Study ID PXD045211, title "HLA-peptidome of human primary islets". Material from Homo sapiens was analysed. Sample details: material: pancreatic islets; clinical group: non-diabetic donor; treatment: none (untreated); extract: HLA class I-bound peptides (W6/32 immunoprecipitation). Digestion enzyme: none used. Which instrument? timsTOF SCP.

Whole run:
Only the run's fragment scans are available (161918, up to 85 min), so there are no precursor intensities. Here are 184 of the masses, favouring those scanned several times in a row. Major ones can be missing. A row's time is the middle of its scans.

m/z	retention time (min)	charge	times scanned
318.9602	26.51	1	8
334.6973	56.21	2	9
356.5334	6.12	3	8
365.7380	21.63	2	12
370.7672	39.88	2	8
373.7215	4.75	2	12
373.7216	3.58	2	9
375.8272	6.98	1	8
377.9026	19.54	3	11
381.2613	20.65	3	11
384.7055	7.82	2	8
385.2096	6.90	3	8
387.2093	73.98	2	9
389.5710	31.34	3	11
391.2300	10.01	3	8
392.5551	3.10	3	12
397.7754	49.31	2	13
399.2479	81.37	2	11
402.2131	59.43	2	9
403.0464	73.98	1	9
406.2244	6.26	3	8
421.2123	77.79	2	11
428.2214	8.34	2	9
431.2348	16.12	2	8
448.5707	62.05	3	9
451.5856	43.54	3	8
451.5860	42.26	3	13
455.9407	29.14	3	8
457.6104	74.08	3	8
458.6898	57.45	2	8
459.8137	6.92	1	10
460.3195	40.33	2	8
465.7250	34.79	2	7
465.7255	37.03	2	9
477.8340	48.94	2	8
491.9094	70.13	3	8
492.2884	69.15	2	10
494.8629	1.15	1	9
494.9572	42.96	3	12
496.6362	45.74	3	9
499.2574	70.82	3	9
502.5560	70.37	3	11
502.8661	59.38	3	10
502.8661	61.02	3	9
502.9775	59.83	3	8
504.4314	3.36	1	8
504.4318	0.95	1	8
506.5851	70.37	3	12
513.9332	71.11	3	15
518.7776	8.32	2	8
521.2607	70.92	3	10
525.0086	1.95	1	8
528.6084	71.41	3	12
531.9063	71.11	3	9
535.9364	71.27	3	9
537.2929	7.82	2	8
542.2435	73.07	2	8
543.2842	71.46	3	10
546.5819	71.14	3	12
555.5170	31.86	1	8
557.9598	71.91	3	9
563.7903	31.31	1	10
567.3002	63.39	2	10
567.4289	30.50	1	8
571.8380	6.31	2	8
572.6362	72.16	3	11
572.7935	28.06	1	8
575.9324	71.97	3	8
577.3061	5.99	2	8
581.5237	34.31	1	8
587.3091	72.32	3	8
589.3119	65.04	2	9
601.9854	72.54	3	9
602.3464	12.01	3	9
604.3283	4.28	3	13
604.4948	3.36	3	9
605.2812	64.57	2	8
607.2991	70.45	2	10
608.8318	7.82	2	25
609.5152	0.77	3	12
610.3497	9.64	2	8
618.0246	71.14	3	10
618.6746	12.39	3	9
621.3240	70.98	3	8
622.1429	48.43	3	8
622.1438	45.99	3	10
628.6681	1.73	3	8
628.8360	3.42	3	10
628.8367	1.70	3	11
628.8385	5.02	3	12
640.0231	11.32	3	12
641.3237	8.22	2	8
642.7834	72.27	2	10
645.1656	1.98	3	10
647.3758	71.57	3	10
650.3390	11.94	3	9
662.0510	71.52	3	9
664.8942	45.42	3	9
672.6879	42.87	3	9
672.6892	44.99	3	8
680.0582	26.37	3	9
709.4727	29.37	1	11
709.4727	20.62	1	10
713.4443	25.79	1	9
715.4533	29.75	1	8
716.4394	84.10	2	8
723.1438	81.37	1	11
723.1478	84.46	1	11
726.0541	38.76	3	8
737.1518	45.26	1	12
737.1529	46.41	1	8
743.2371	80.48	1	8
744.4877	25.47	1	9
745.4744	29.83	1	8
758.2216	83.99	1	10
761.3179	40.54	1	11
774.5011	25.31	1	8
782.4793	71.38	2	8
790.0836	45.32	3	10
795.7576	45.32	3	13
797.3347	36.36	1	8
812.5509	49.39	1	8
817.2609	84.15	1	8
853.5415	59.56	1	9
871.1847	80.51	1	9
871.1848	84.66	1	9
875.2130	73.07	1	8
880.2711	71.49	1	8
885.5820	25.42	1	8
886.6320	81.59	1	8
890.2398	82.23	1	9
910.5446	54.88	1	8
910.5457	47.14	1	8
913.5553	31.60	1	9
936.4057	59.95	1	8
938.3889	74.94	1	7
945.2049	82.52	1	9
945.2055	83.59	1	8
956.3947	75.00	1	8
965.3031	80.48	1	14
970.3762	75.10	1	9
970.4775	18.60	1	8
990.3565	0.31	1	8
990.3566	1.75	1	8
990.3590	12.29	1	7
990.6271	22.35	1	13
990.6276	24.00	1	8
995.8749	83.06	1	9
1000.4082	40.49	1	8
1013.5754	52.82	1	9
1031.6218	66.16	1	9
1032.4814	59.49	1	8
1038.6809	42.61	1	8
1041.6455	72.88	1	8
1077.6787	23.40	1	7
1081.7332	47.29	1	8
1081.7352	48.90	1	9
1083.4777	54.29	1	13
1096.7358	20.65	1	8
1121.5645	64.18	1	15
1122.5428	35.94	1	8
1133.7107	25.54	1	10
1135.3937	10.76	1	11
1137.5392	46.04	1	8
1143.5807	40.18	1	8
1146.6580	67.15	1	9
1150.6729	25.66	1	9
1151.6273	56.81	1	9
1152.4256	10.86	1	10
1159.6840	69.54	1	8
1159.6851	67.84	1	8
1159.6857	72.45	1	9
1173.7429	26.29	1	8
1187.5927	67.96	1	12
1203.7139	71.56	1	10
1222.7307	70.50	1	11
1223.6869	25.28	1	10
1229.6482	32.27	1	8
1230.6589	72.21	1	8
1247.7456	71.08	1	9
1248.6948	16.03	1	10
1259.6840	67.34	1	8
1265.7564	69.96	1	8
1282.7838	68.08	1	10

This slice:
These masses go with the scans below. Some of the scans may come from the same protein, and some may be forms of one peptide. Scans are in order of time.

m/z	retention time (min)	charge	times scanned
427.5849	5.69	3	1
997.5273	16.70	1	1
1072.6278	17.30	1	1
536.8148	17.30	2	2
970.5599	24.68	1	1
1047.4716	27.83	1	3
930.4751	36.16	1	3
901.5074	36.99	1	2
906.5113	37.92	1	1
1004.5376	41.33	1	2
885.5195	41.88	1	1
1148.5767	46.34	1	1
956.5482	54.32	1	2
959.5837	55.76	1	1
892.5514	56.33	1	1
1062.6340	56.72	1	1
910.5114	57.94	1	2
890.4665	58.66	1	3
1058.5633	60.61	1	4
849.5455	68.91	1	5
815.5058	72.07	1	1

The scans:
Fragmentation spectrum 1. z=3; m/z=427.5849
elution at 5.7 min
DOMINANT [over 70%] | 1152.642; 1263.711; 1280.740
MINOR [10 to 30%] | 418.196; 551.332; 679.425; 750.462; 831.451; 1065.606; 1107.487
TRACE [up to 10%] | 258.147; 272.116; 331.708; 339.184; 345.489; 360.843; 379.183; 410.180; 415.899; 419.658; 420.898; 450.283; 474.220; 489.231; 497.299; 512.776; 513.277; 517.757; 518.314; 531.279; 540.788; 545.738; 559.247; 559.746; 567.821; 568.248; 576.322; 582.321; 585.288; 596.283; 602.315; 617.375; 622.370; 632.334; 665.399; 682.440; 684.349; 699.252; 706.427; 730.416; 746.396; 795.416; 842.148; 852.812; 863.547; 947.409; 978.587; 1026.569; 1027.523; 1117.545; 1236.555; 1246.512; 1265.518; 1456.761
Fragment assignments:
450.283  y3
551.332  y4
679.425  y5
750.462  y6
863.547  y7
978.587  y8
1065.606  y9
1152.642  y10
418.196  b4
531.279  b5
602.315  b6
730.416  b7
831.451  b8
567.821  b10²⁺
331.708  y5-NH3²⁺
585.288  b6-NH3
1280.740  precursor
Candidate sequences: {"KSSDIAKTFRK": "99%"}

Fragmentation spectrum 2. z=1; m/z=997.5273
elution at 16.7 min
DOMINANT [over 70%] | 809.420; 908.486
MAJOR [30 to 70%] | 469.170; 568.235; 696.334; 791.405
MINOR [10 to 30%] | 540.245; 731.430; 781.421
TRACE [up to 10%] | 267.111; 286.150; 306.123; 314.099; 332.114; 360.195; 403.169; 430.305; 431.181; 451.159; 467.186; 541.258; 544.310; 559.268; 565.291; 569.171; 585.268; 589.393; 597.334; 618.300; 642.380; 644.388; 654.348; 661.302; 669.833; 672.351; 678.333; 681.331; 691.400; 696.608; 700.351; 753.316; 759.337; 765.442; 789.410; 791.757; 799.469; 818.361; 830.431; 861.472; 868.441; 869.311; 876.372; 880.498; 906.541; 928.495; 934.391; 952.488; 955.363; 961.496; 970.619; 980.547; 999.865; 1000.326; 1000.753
Fragment assignments:
430.305  y4
731.430  y7
267.111  b2
469.170  b4
568.235  b5
696.334  b6
809.420  b7
908.486  b8
451.159  b4-H2O
791.405  b7-H2O
540.245  a5
781.421  a7
880.498  a8
314.099  internal ESD-H2O
332.114  internal ESD
431.181  internal ESDV
541.258  a5 iso1
Candidate sequences: {"HESDVKIVA": "99%"}

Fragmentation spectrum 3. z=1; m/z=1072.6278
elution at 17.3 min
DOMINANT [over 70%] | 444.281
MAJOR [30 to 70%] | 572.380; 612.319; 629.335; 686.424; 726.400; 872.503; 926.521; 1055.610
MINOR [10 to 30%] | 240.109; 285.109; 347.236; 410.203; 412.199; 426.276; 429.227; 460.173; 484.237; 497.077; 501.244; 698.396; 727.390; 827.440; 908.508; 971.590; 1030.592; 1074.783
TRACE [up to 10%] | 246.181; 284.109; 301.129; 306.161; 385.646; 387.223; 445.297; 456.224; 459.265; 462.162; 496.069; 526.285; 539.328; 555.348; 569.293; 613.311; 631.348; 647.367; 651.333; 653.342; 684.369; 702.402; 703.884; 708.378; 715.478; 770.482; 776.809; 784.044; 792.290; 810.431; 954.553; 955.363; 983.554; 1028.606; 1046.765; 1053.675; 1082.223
Fragment assignments:
246.181  y2
347.236  y3
444.281  y4
572.380  y5
686.424  y6
872.503  y7
971.590  y8
501.244  b4
629.335  b5
726.400  b6
827.440  b7
926.521  b8
426.276  y4-H2O
555.348  y5-NH3
954.553  y8-NH3
484.237  b4-NH3
612.319  b5-NH3
708.378  b6-H2O
810.431  b7-NH3
908.508  b8-H2O
698.396  a6
1055.610  precursor-NH3
301.129  internal WN
429.227  internal WNK
526.285  internal WNKP
Candidate sequences: {"TVWNKPTVK": "99%"}

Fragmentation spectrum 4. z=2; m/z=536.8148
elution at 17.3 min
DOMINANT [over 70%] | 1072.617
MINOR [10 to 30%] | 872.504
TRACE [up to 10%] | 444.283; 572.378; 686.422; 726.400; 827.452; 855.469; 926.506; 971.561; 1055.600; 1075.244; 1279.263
Same neutral mass as scan 3, at another charge and at about the same time. Shared peaks include that scan's b6, b7, b8, y4, y5, y6 and y7.
Fragment assignments:
444.283  y4
572.378  y5
686.422  y6
872.504  y7
971.561  y8
726.400  b6
827.452  b7
926.506  b8
855.469  y7-NH3
1072.617  precursor
Candidate sequences: {"TVWNKPTVK": "99%"}

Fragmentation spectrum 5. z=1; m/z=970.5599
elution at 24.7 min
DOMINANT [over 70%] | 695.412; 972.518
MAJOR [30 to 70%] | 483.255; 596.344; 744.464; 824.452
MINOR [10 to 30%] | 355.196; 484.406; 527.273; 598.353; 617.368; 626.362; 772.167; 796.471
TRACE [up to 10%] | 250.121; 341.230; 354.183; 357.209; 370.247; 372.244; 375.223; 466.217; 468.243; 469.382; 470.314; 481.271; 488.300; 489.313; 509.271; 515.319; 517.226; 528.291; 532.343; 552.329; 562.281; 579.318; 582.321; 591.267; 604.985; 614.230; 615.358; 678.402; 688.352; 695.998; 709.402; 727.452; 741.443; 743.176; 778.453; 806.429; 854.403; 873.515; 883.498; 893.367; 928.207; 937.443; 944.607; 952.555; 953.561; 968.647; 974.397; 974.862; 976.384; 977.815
Fragment assignments:
375.223  y3
488.300  y4
744.464  y6
873.515  y7
355.196  b3
483.255  b4
596.344  b5
695.412  b6
824.452  b7
357.209  y3-H2O
598.353  y5-H2O
727.452  y6-NH3
579.318  b5-NH3
806.429  b7-H2O
952.555  precursor-H2O
370.247  internal KQL
Candidate sequences: {"PEKQLVEK": "95%"}

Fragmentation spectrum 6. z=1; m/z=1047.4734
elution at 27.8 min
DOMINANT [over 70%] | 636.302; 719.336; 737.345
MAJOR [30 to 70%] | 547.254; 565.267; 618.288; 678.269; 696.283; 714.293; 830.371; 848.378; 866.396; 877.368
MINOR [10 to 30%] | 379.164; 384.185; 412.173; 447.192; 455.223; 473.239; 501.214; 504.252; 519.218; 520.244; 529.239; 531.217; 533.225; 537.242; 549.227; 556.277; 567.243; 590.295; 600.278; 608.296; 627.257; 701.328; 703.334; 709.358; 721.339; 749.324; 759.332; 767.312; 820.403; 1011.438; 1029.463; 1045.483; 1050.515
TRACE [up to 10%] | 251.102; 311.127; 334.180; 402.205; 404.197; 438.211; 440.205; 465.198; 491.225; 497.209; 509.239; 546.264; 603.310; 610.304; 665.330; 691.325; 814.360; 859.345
Fragment assignments:
311.127  y2
412.173  y3
627.257  y6
714.293  y7
877.368  y8
334.180  b3
565.267  b6
636.302  b7
737.345  b8
866.396  b9
465.198  y4-H2O
696.283  y7-H2O
859.345  y8-H2O
547.254  b6-H2O
618.288  b7-H2O
719.336  b8-H2O
848.378  b9-H2O
709.358  a8
1029.463  precursor-H2O
251.102  internal YS
379.164  internal AYSG
Candidate sequences: {"VAYSGSATEY": "99%"}

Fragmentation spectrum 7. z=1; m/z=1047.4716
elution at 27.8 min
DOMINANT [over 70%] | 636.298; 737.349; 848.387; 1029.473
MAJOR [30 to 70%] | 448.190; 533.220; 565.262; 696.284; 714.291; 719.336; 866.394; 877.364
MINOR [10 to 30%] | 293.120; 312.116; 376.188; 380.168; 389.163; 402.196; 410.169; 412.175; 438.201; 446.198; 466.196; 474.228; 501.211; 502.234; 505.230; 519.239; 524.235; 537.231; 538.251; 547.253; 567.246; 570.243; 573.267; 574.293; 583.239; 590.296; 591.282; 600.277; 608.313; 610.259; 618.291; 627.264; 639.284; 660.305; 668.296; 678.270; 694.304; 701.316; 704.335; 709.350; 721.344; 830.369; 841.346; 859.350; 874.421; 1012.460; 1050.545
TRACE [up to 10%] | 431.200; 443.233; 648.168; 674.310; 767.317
Same precursor as scan 6 and at about the same time. Shared peaks include scan 6's b6, b7, b8, b9, y3, y6, y7 and y8.
Fragment assignments:
412.175  y3
570.243  y5
627.264  y6
714.291  y7
877.364  y8
565.262  b6
636.298  b7
737.349  b8
866.394  b9
696.284  y7-H2O
859.350  y8-H2O
547.253  b6-H2O
618.291  b7-H2O
719.336  b8-H2O
848.387  b9-H2O
608.313  a7
709.350  a8
1029.473  precursor-H2O
389.163  internal SATE
Candidate sequences: {"VAYSGSATEY": "99%"}

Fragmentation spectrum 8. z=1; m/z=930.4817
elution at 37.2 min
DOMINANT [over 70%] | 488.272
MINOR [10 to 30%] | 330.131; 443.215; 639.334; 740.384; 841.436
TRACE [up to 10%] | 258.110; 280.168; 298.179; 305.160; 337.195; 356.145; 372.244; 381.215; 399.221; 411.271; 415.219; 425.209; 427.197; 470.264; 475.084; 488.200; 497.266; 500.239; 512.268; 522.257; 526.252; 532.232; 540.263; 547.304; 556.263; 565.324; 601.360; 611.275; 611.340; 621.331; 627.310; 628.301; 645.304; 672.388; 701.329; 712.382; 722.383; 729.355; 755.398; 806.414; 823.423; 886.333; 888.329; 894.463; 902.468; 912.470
Fragment assignments:
488.272  y5
601.360  y6
672.388  y7
330.131  b3
443.215  b4
540.263  b5
639.334  b6
740.384  b7
841.436  b8
470.264  y5-H2O
425.209  b4-H2O
522.257  b5-H2O
621.331  b6-H2O
722.383  b7-H2O
823.423  b8-H2O
415.219  a4
512.268  a5
611.340  a6
712.382  a7
912.470  precursor-H2O
280.168  internal PVT-H2O
298.179  internal PVT
399.221  internal PVTT
Candidate sequences: {"EEALPVTTA": "99%"}

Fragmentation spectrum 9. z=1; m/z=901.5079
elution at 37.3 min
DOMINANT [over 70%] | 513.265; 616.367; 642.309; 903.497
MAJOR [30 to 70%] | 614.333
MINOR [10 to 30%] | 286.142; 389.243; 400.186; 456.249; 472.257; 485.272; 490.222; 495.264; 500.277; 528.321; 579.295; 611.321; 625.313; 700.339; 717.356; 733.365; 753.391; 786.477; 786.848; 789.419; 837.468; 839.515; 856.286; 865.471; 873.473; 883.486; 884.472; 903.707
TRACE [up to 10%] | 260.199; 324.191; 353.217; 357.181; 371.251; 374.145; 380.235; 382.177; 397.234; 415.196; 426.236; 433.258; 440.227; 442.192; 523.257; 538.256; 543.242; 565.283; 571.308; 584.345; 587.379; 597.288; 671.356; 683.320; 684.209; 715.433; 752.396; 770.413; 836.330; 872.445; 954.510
Fragment assignments:
260.199  y2
389.243  y3
616.367  y5
715.433  y6
786.477  y7
286.142  b3
400.186  b4
513.265  b5
642.309  b6
770.413  b7
382.177  b4-H2O
495.264  b5-H2O
752.396  b7-H2O
753.391  b7-NH3
485.272  a5
883.486  precursor-H2O
884.472  precursor-NH3
357.181  internal NLE
456.249  internal VNLE
Candidate sequences: {"DAVNLEKI": "99%"}

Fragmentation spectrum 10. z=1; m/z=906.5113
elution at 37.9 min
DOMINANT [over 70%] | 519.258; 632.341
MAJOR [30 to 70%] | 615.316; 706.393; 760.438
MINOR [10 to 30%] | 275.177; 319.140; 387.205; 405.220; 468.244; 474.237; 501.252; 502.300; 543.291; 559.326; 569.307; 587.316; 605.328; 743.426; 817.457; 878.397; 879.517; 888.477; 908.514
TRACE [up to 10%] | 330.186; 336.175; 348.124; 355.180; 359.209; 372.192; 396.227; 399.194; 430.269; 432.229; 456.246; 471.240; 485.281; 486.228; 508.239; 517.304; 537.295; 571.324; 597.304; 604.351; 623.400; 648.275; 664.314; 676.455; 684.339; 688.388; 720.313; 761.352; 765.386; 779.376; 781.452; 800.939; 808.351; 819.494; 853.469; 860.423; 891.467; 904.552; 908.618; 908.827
Fragment assignments:
275.177  y3
502.300  y5
559.326  y6
706.393  y7
819.494  y8
405.220  b4
519.258  b5
632.341  b6
760.438  b7
817.457  b8
485.281  y5-NH3
387.205  b4-H2O
501.252  b5-H2O
615.316  b6-NH3
743.426  b7-NH3
604.351  a6
888.477  precursor-H2O
319.140  internal FGN
432.229  internal LFGN
Candidate sequences: {"SLFGNIKGA": "99%"}

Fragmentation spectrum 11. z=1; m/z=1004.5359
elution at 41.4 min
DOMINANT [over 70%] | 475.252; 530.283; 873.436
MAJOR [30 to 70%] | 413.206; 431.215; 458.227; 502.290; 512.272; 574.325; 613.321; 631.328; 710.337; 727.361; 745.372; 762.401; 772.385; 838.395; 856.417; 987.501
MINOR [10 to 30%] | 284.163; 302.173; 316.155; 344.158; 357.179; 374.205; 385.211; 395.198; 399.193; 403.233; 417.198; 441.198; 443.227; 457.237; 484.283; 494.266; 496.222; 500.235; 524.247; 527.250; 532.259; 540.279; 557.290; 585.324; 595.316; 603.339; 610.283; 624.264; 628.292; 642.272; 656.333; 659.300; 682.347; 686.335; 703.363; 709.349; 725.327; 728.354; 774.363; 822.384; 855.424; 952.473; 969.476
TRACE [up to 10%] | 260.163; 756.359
Fragment assignments:
260.163  y2
374.205  y3
475.252  y4
574.325  y5
703.363  y6
302.173  b3
431.215  b4
530.283  b5
631.328  b6
745.372  b7
873.436  b8
457.237  y4-H2O
458.227  y4-NH3
557.290  y5-NH3
686.335  y6-NH3
772.385  y7-H2O
413.206  b4-H2O
512.272  b5-H2O
613.321  b6-H2O
727.361  b7-H2O
728.354  b7-NH3
855.424  b8-H2O
856.417  b8-NH3
502.290  a5
603.339  a6
987.501  precursor-NH3
316.155  internal SEV
344.158  internal TNQ
417.198  internal SEVT
443.227  internal VTNQ
Candidate sequences: {"TLSEVTNQL": "99%"}

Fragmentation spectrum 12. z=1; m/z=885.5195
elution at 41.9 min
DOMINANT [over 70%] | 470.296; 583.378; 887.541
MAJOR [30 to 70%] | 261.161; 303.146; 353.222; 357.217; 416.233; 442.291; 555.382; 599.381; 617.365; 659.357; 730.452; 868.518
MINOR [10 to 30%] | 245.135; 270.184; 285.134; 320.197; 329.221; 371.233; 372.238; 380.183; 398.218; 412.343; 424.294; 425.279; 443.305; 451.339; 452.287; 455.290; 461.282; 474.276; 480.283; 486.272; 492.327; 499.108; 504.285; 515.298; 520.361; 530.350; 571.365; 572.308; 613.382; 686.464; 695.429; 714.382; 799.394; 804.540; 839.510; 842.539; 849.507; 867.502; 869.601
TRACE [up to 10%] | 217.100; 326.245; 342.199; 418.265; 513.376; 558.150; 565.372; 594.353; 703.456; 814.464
Fragment assignments:
303.146  y2
416.233  y3
515.298  y4
572.308  y5
659.357  y6
371.233  b4
470.296  b5
583.378  b6
730.452  b7
285.134  y2-H2O
398.218  y3-H2O
353.222  b4-H2O
452.287  b5-H2O
565.372  b6-H2O
555.382  a6
867.502  precursor-H2O
868.518  precursor-NH3
270.184  internal GVL
357.217  internal LSGV
Candidate sequences: {"LLSGVLFH": "98%"}

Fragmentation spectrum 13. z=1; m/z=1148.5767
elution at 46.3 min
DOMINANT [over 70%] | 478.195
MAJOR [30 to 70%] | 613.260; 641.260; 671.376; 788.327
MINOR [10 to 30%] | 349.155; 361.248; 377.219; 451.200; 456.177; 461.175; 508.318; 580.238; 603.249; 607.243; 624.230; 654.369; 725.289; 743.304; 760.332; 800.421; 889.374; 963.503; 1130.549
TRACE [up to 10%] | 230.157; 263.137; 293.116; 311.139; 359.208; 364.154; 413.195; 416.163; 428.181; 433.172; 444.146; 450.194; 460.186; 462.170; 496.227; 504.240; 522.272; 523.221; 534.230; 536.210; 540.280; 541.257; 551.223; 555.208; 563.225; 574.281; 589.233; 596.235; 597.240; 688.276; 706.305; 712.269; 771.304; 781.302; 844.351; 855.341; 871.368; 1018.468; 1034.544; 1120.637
Fragment assignments:
361.248  y3
508.318  y4
671.376  y5
800.421  y6
963.503  y7
1034.544  y8
349.155  b3
478.195  b4
641.260  b5
788.327  b6
889.374  b7
654.369  y5-NH3
460.186  b4-H2O
461.175  b4-NH3
624.230  b5-NH3
771.304  b6-NH3
871.368  b7-H2O
450.194  a4
613.260  a5
760.332  a6
1130.549  precursor-H2O
293.116  internal YE
311.139  internal YF
359.208  internal FTK-H2O
364.154  internal AYE
377.219  internal FTK
456.177  internal YEY
540.280  internal YFTK
603.249  internal YEYF
462.170  b4-NH3 iso1
Candidate sequences: {"NAYEYFTKI": "99%"}

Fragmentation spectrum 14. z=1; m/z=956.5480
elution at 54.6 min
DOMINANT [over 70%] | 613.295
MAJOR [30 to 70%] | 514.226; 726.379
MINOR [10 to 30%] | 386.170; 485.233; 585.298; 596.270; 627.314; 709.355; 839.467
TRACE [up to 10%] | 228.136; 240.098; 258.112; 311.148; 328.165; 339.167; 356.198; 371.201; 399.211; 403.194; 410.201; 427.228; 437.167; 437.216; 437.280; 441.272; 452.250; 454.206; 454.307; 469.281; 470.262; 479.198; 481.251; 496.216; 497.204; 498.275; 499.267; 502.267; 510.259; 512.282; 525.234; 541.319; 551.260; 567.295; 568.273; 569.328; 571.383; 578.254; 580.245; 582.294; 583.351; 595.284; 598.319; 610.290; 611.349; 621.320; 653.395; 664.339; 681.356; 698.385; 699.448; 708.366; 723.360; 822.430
Fragment assignments:
571.383  y5
699.448  y6
258.112  b3
386.170  b4
514.226  b5
613.295  b6
726.379  b7
839.467  b8
496.216  b5-H2O
497.204  b5-NH3
595.284  b6-H2O
596.270  b6-NH3
708.366  b7-H2O
709.355  b7-NH3
822.430  b8-NH3
585.298  a6
698.385  a7
228.136  internal QV
328.165  internal AQQ
356.198  internal QQV
427.228  internal AQQV
454.307  internal QVIL
469.281  internal QQVI
Candidate sequences: {"DAAQQVILV": "99%"}

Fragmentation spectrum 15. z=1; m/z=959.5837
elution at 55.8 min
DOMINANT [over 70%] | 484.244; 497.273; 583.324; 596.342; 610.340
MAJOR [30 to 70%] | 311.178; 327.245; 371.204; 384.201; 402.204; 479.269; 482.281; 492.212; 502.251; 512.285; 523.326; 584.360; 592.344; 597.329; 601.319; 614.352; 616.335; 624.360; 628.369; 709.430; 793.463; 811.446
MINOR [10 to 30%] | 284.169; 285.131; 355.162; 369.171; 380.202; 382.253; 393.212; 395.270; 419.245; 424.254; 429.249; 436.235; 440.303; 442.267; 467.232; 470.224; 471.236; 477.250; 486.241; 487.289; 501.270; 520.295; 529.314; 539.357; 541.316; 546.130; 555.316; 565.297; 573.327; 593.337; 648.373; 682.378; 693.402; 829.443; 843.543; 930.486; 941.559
Fragment assignments:
419.245  y4
520.295  y5
440.303  b4
541.316  b5
628.369  b6
616.335  y6-H2O
523.326  b5-H2O
610.340  b6-H2O
709.430  b7-H2O
811.446  b8-NH3
941.559  precursor-H2O
442.267  internal LINT
Candidate sequences: {"VLINTSVTL": "90%"}

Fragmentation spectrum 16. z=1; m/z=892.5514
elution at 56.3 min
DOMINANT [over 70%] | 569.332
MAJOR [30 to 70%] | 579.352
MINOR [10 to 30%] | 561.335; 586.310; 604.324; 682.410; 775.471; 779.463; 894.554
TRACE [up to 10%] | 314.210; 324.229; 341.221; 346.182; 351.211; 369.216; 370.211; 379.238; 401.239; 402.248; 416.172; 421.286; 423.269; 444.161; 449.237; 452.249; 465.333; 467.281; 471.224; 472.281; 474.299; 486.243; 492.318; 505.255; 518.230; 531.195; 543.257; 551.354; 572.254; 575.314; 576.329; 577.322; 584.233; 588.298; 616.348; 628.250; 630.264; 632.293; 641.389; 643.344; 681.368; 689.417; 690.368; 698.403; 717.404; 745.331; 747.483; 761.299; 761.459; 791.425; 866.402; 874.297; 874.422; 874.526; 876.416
Fragment assignments:
314.210  y3
401.239  y4
472.281  y5
569.332  y6
682.410  y7
779.463  y8
324.229  b3
421.286  b4
492.318  b5
579.352  b6
775.471  b8
761.459  y8-H2O
474.299  b5-H2O
561.335  b6-H2O
551.354  a6
747.483  a8
874.526  precursor-H2O
369.216  internal LPAS
379.238  internal PLPA
452.249  internal PASPV
402.248  y4 iso1
Candidate sequences: {"LPLPASPVV": "99%"}

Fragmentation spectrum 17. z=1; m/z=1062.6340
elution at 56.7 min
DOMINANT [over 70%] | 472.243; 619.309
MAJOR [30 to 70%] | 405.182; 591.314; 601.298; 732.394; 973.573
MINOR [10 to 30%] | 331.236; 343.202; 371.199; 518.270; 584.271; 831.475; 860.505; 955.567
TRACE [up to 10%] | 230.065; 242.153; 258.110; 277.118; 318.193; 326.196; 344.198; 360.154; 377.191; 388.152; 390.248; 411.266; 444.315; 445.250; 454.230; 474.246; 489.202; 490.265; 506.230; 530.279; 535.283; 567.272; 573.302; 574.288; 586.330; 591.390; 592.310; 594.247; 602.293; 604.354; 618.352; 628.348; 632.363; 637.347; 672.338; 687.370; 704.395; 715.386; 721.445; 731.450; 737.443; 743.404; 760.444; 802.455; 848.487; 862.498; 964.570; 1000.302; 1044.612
Fragment assignments:
331.236  y3
444.315  y4
591.390  y5
848.487  y7
343.202  b3
472.243  b4
619.309  b5
732.394  b6
860.505  b7
973.573  b8
831.475  y7-NH3
454.230  b4-H2O
601.298  b5-H2O
602.293  b5-NH3
955.567  b8-H2O
591.314  a5
704.395  a6
1044.612  precursor-H2O
242.153  internal LQ
258.110  internal QE
277.118  internal EF
371.199  internal LQE
405.182  internal QEF
518.270  internal LQEF
592.310  a5 iso1
Candidate sequences: {"TLQEFLKLA": "99%"}

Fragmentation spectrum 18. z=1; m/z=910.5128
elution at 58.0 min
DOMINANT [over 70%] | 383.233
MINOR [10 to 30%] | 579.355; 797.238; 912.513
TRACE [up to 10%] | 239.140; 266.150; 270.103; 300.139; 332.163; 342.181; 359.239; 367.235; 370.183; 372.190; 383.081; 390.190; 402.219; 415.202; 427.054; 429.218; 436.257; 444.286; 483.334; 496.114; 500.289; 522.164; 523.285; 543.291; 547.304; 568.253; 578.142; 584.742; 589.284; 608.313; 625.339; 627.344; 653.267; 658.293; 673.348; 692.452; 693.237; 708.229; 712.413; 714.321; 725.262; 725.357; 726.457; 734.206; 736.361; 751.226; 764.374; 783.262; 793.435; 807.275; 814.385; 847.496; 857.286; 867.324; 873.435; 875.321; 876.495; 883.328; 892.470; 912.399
Fragment assignments:
383.233  y4
579.355  y6
692.452  y7
332.163  b3
429.218  b4
625.339  b6
793.435  b8
266.150  internal PPA
Candidate sequences: {"SMLPVPPAV": "99%"}

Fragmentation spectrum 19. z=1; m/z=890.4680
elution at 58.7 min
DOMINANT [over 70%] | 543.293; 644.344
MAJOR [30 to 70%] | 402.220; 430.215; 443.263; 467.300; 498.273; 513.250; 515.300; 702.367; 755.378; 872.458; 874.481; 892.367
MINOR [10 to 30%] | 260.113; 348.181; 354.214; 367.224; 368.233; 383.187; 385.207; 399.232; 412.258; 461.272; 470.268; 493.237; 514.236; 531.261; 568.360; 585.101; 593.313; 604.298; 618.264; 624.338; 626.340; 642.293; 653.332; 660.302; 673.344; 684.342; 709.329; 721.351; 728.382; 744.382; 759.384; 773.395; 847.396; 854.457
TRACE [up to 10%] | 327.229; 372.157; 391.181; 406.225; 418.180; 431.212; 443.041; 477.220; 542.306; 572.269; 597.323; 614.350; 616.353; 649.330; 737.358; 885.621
Fragment assignments:
348.181  y3
461.272  y4
649.330  y6
430.215  b5
543.293  b6
644.344  b7
773.395  b8
443.263  y4-H2O
702.367  y7-H2O
626.340  b7-H2O
755.378  b8-H2O
402.220  a5
515.300  a6
616.353  a7
872.458  precursor-H2O
260.113  internal AGM
431.212  b5 iso1
Candidate sequences: {"GLAGMLTEV": "99%"}

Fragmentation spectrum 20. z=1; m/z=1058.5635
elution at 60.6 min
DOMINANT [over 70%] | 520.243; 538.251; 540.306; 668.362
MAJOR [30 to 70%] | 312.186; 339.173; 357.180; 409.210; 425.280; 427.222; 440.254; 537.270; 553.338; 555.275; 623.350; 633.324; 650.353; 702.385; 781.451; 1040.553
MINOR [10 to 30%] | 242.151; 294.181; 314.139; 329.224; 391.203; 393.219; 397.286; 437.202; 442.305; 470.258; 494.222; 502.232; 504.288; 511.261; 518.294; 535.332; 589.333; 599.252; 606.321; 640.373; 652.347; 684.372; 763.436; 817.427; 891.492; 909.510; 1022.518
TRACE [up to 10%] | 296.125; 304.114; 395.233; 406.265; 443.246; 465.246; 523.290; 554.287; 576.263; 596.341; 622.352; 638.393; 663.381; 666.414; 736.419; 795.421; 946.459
Fragment assignments:
391.203  y3
504.288  y4
702.385  y6
817.427  y7
242.151  b2
357.180  b3
555.275  b5
668.362  b6
781.451  b7
909.510  b8
684.372  y6-H2O
437.202  b4-NH3
537.270  b5-H2O
538.251  b5-NH3
650.353  b6-H2O
763.436  b7-H2O
891.492  b8-H2O
640.373  a6
1040.553  precursor-H2O
296.125  internal DPT-H2O
314.139  internal DPT
425.280  internal PTLL
427.222  internal LDPT
553.338  internal PTLLQ
Candidate sequences: {"QLDPTLLQM": "99%"}

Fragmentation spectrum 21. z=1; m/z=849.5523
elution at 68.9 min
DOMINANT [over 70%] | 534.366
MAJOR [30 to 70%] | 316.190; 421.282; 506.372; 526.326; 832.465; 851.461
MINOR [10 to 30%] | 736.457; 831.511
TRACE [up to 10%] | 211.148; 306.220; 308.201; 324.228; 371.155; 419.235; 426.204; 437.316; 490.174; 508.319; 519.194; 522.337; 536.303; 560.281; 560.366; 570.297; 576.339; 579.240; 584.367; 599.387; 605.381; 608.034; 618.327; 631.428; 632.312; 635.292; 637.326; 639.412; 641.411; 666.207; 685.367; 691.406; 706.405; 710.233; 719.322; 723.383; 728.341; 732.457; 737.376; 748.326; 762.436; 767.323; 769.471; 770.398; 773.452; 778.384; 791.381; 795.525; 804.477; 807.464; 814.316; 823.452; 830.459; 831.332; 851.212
Fragment assignments:
316.190  y3
526.326  y5
639.412  y6
736.457  y7
211.148  b2
324.228  b3
421.282  b4
534.366  b5
631.428  b6
732.457  b7
508.319  y5-H2O
506.372  a5
831.511  precursor-H2O
308.201  internal PLP
Candidate sequences: {"LPLPIPTV": "99%"}

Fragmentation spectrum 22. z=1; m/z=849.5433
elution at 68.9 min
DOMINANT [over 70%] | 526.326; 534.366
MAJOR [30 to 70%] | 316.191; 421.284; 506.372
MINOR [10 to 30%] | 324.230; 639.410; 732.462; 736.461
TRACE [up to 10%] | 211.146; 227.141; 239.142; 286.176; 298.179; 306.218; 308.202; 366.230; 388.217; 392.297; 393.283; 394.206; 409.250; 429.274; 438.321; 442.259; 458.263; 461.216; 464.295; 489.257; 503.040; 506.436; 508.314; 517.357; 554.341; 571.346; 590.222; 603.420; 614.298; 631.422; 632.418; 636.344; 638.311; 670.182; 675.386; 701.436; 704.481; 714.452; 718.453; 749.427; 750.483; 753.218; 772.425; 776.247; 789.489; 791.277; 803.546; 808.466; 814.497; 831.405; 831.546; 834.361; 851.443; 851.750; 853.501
The same precursor as scan 21 and at about the same time. Shared peaks include scan 21's b4, b5, b6, b7, y3, y5, y6 and y7.
Fragment assignments:
316.191  y3
429.274  y4
526.326  y5
639.410  y6
736.461  y7
211.146  b2
324.230  b3
421.284  b4
534.366  b5
631.422  b6
732.462  b7
298.179  y3-H2O
508.314  y5-H2O
718.453  y7-H2O
714.452  b7-H2O
393.283  a4
506.372  a5
603.420  a6
704.481  a7
831.546  precursor-H2O
308.202  internal PLP
409.250  internal PIPT
Candidate sequences: {"LPLPIPTV": "99%"}

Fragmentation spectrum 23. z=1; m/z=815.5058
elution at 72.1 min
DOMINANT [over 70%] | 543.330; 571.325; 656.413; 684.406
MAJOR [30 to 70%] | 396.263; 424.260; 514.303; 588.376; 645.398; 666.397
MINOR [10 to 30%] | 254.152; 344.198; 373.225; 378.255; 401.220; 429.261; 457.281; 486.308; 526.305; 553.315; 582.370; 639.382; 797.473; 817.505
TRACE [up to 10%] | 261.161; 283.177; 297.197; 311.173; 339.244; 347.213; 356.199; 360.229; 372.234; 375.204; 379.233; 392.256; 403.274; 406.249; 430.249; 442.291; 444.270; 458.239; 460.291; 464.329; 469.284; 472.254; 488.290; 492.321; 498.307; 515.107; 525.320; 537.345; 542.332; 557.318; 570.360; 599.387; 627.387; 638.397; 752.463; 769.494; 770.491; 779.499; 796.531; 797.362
Fragment assignments:
392.256  y3
588.376  y5
645.398  y6
424.260  b5
571.325  b6
684.406  b7
406.249  b5-H2O
553.315  b6-H2O
666.397  b7-H2O
396.263  a5
543.330  a6
656.413  a7
254.152  internal GPV
344.198  internal PVF
360.229  internal VFL
401.220  internal GPVF
457.281  internal PVFL
Candidate sequences: {"GLGPVFLL": "99%"}

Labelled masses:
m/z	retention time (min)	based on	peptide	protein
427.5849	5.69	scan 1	KSSDIAKTFRK	PLS3
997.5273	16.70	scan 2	HESDVKIVA	WNK2
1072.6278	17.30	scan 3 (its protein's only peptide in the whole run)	TVWNKPTVK	PSAP (rests on one peptide)
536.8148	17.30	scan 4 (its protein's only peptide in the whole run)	TVWNKPTVK	PSAP (rests on one peptide)
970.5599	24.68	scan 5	PEKQLVEK	ZNF292
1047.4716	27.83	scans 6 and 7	VAYSGSATEY	FNDC3B
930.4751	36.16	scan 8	EEALPVTTA	H1-10
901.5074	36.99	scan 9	DAVNLEKI	SIK2
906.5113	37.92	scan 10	SLFGNIKGA	MAN1A1
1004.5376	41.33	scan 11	TLSEVTNQL	SIK2
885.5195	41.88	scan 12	LLSGVLFH	MAN1A1
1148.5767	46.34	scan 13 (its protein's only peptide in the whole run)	NAYEYFTKI	BAK1 (rests on one peptide)
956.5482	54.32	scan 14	DAAQQVILV	FNDC3B
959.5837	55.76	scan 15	VLINTSVTL	ZNF292
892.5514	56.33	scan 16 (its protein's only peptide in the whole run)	LPLPASPVV	PHC3 (rests on one peptide)
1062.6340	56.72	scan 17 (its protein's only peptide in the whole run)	TLQEFLKLA	SH3BGRL3 (rests on one peptide)
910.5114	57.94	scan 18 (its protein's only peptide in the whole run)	SMLPVPPAV	RNF38 (rests on one peptide)
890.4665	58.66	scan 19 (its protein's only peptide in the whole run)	GLAGMLTEV	IFT70B (rests on one peptide)
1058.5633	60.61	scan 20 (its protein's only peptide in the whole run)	QLDPTLLQM	CTCF (rests on one peptide)
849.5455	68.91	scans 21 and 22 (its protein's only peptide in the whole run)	LPLPIPTV	VPS37A (rests on one peptide)
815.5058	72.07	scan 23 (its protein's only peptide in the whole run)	GLGPVFLL	MICA (rests on one peptide)

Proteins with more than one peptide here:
- Scans 5 and 15: 2 peptides of Zinc finger protein 292 (ZNF292, O60281). These scans cover residues 1861-1869 and 2040-2047 of its 2723 residues.
- Scans 6, 7 and 14: 2 peptides of Fibronectin type III domain-containing protein 3B (FNDC3B, Q53EP0). These scans cover residues 33-41 and 623-632 of its 1204 residues.
- Scans 9 and 11: 2 peptides of Serine/threonine-protein kinase SIK2 (SIK2, Q9H0K1). These scans cover residues 57-64 and 484-492 of its 926 residues.
- Scans 10 and 12: 2 peptides of Mannosyl-oligosaccharide 1,2-alpha-mannosidase IA (MAN1A1, P33908). These scans cover residues 68-75 and 231-239 of its 653 residues.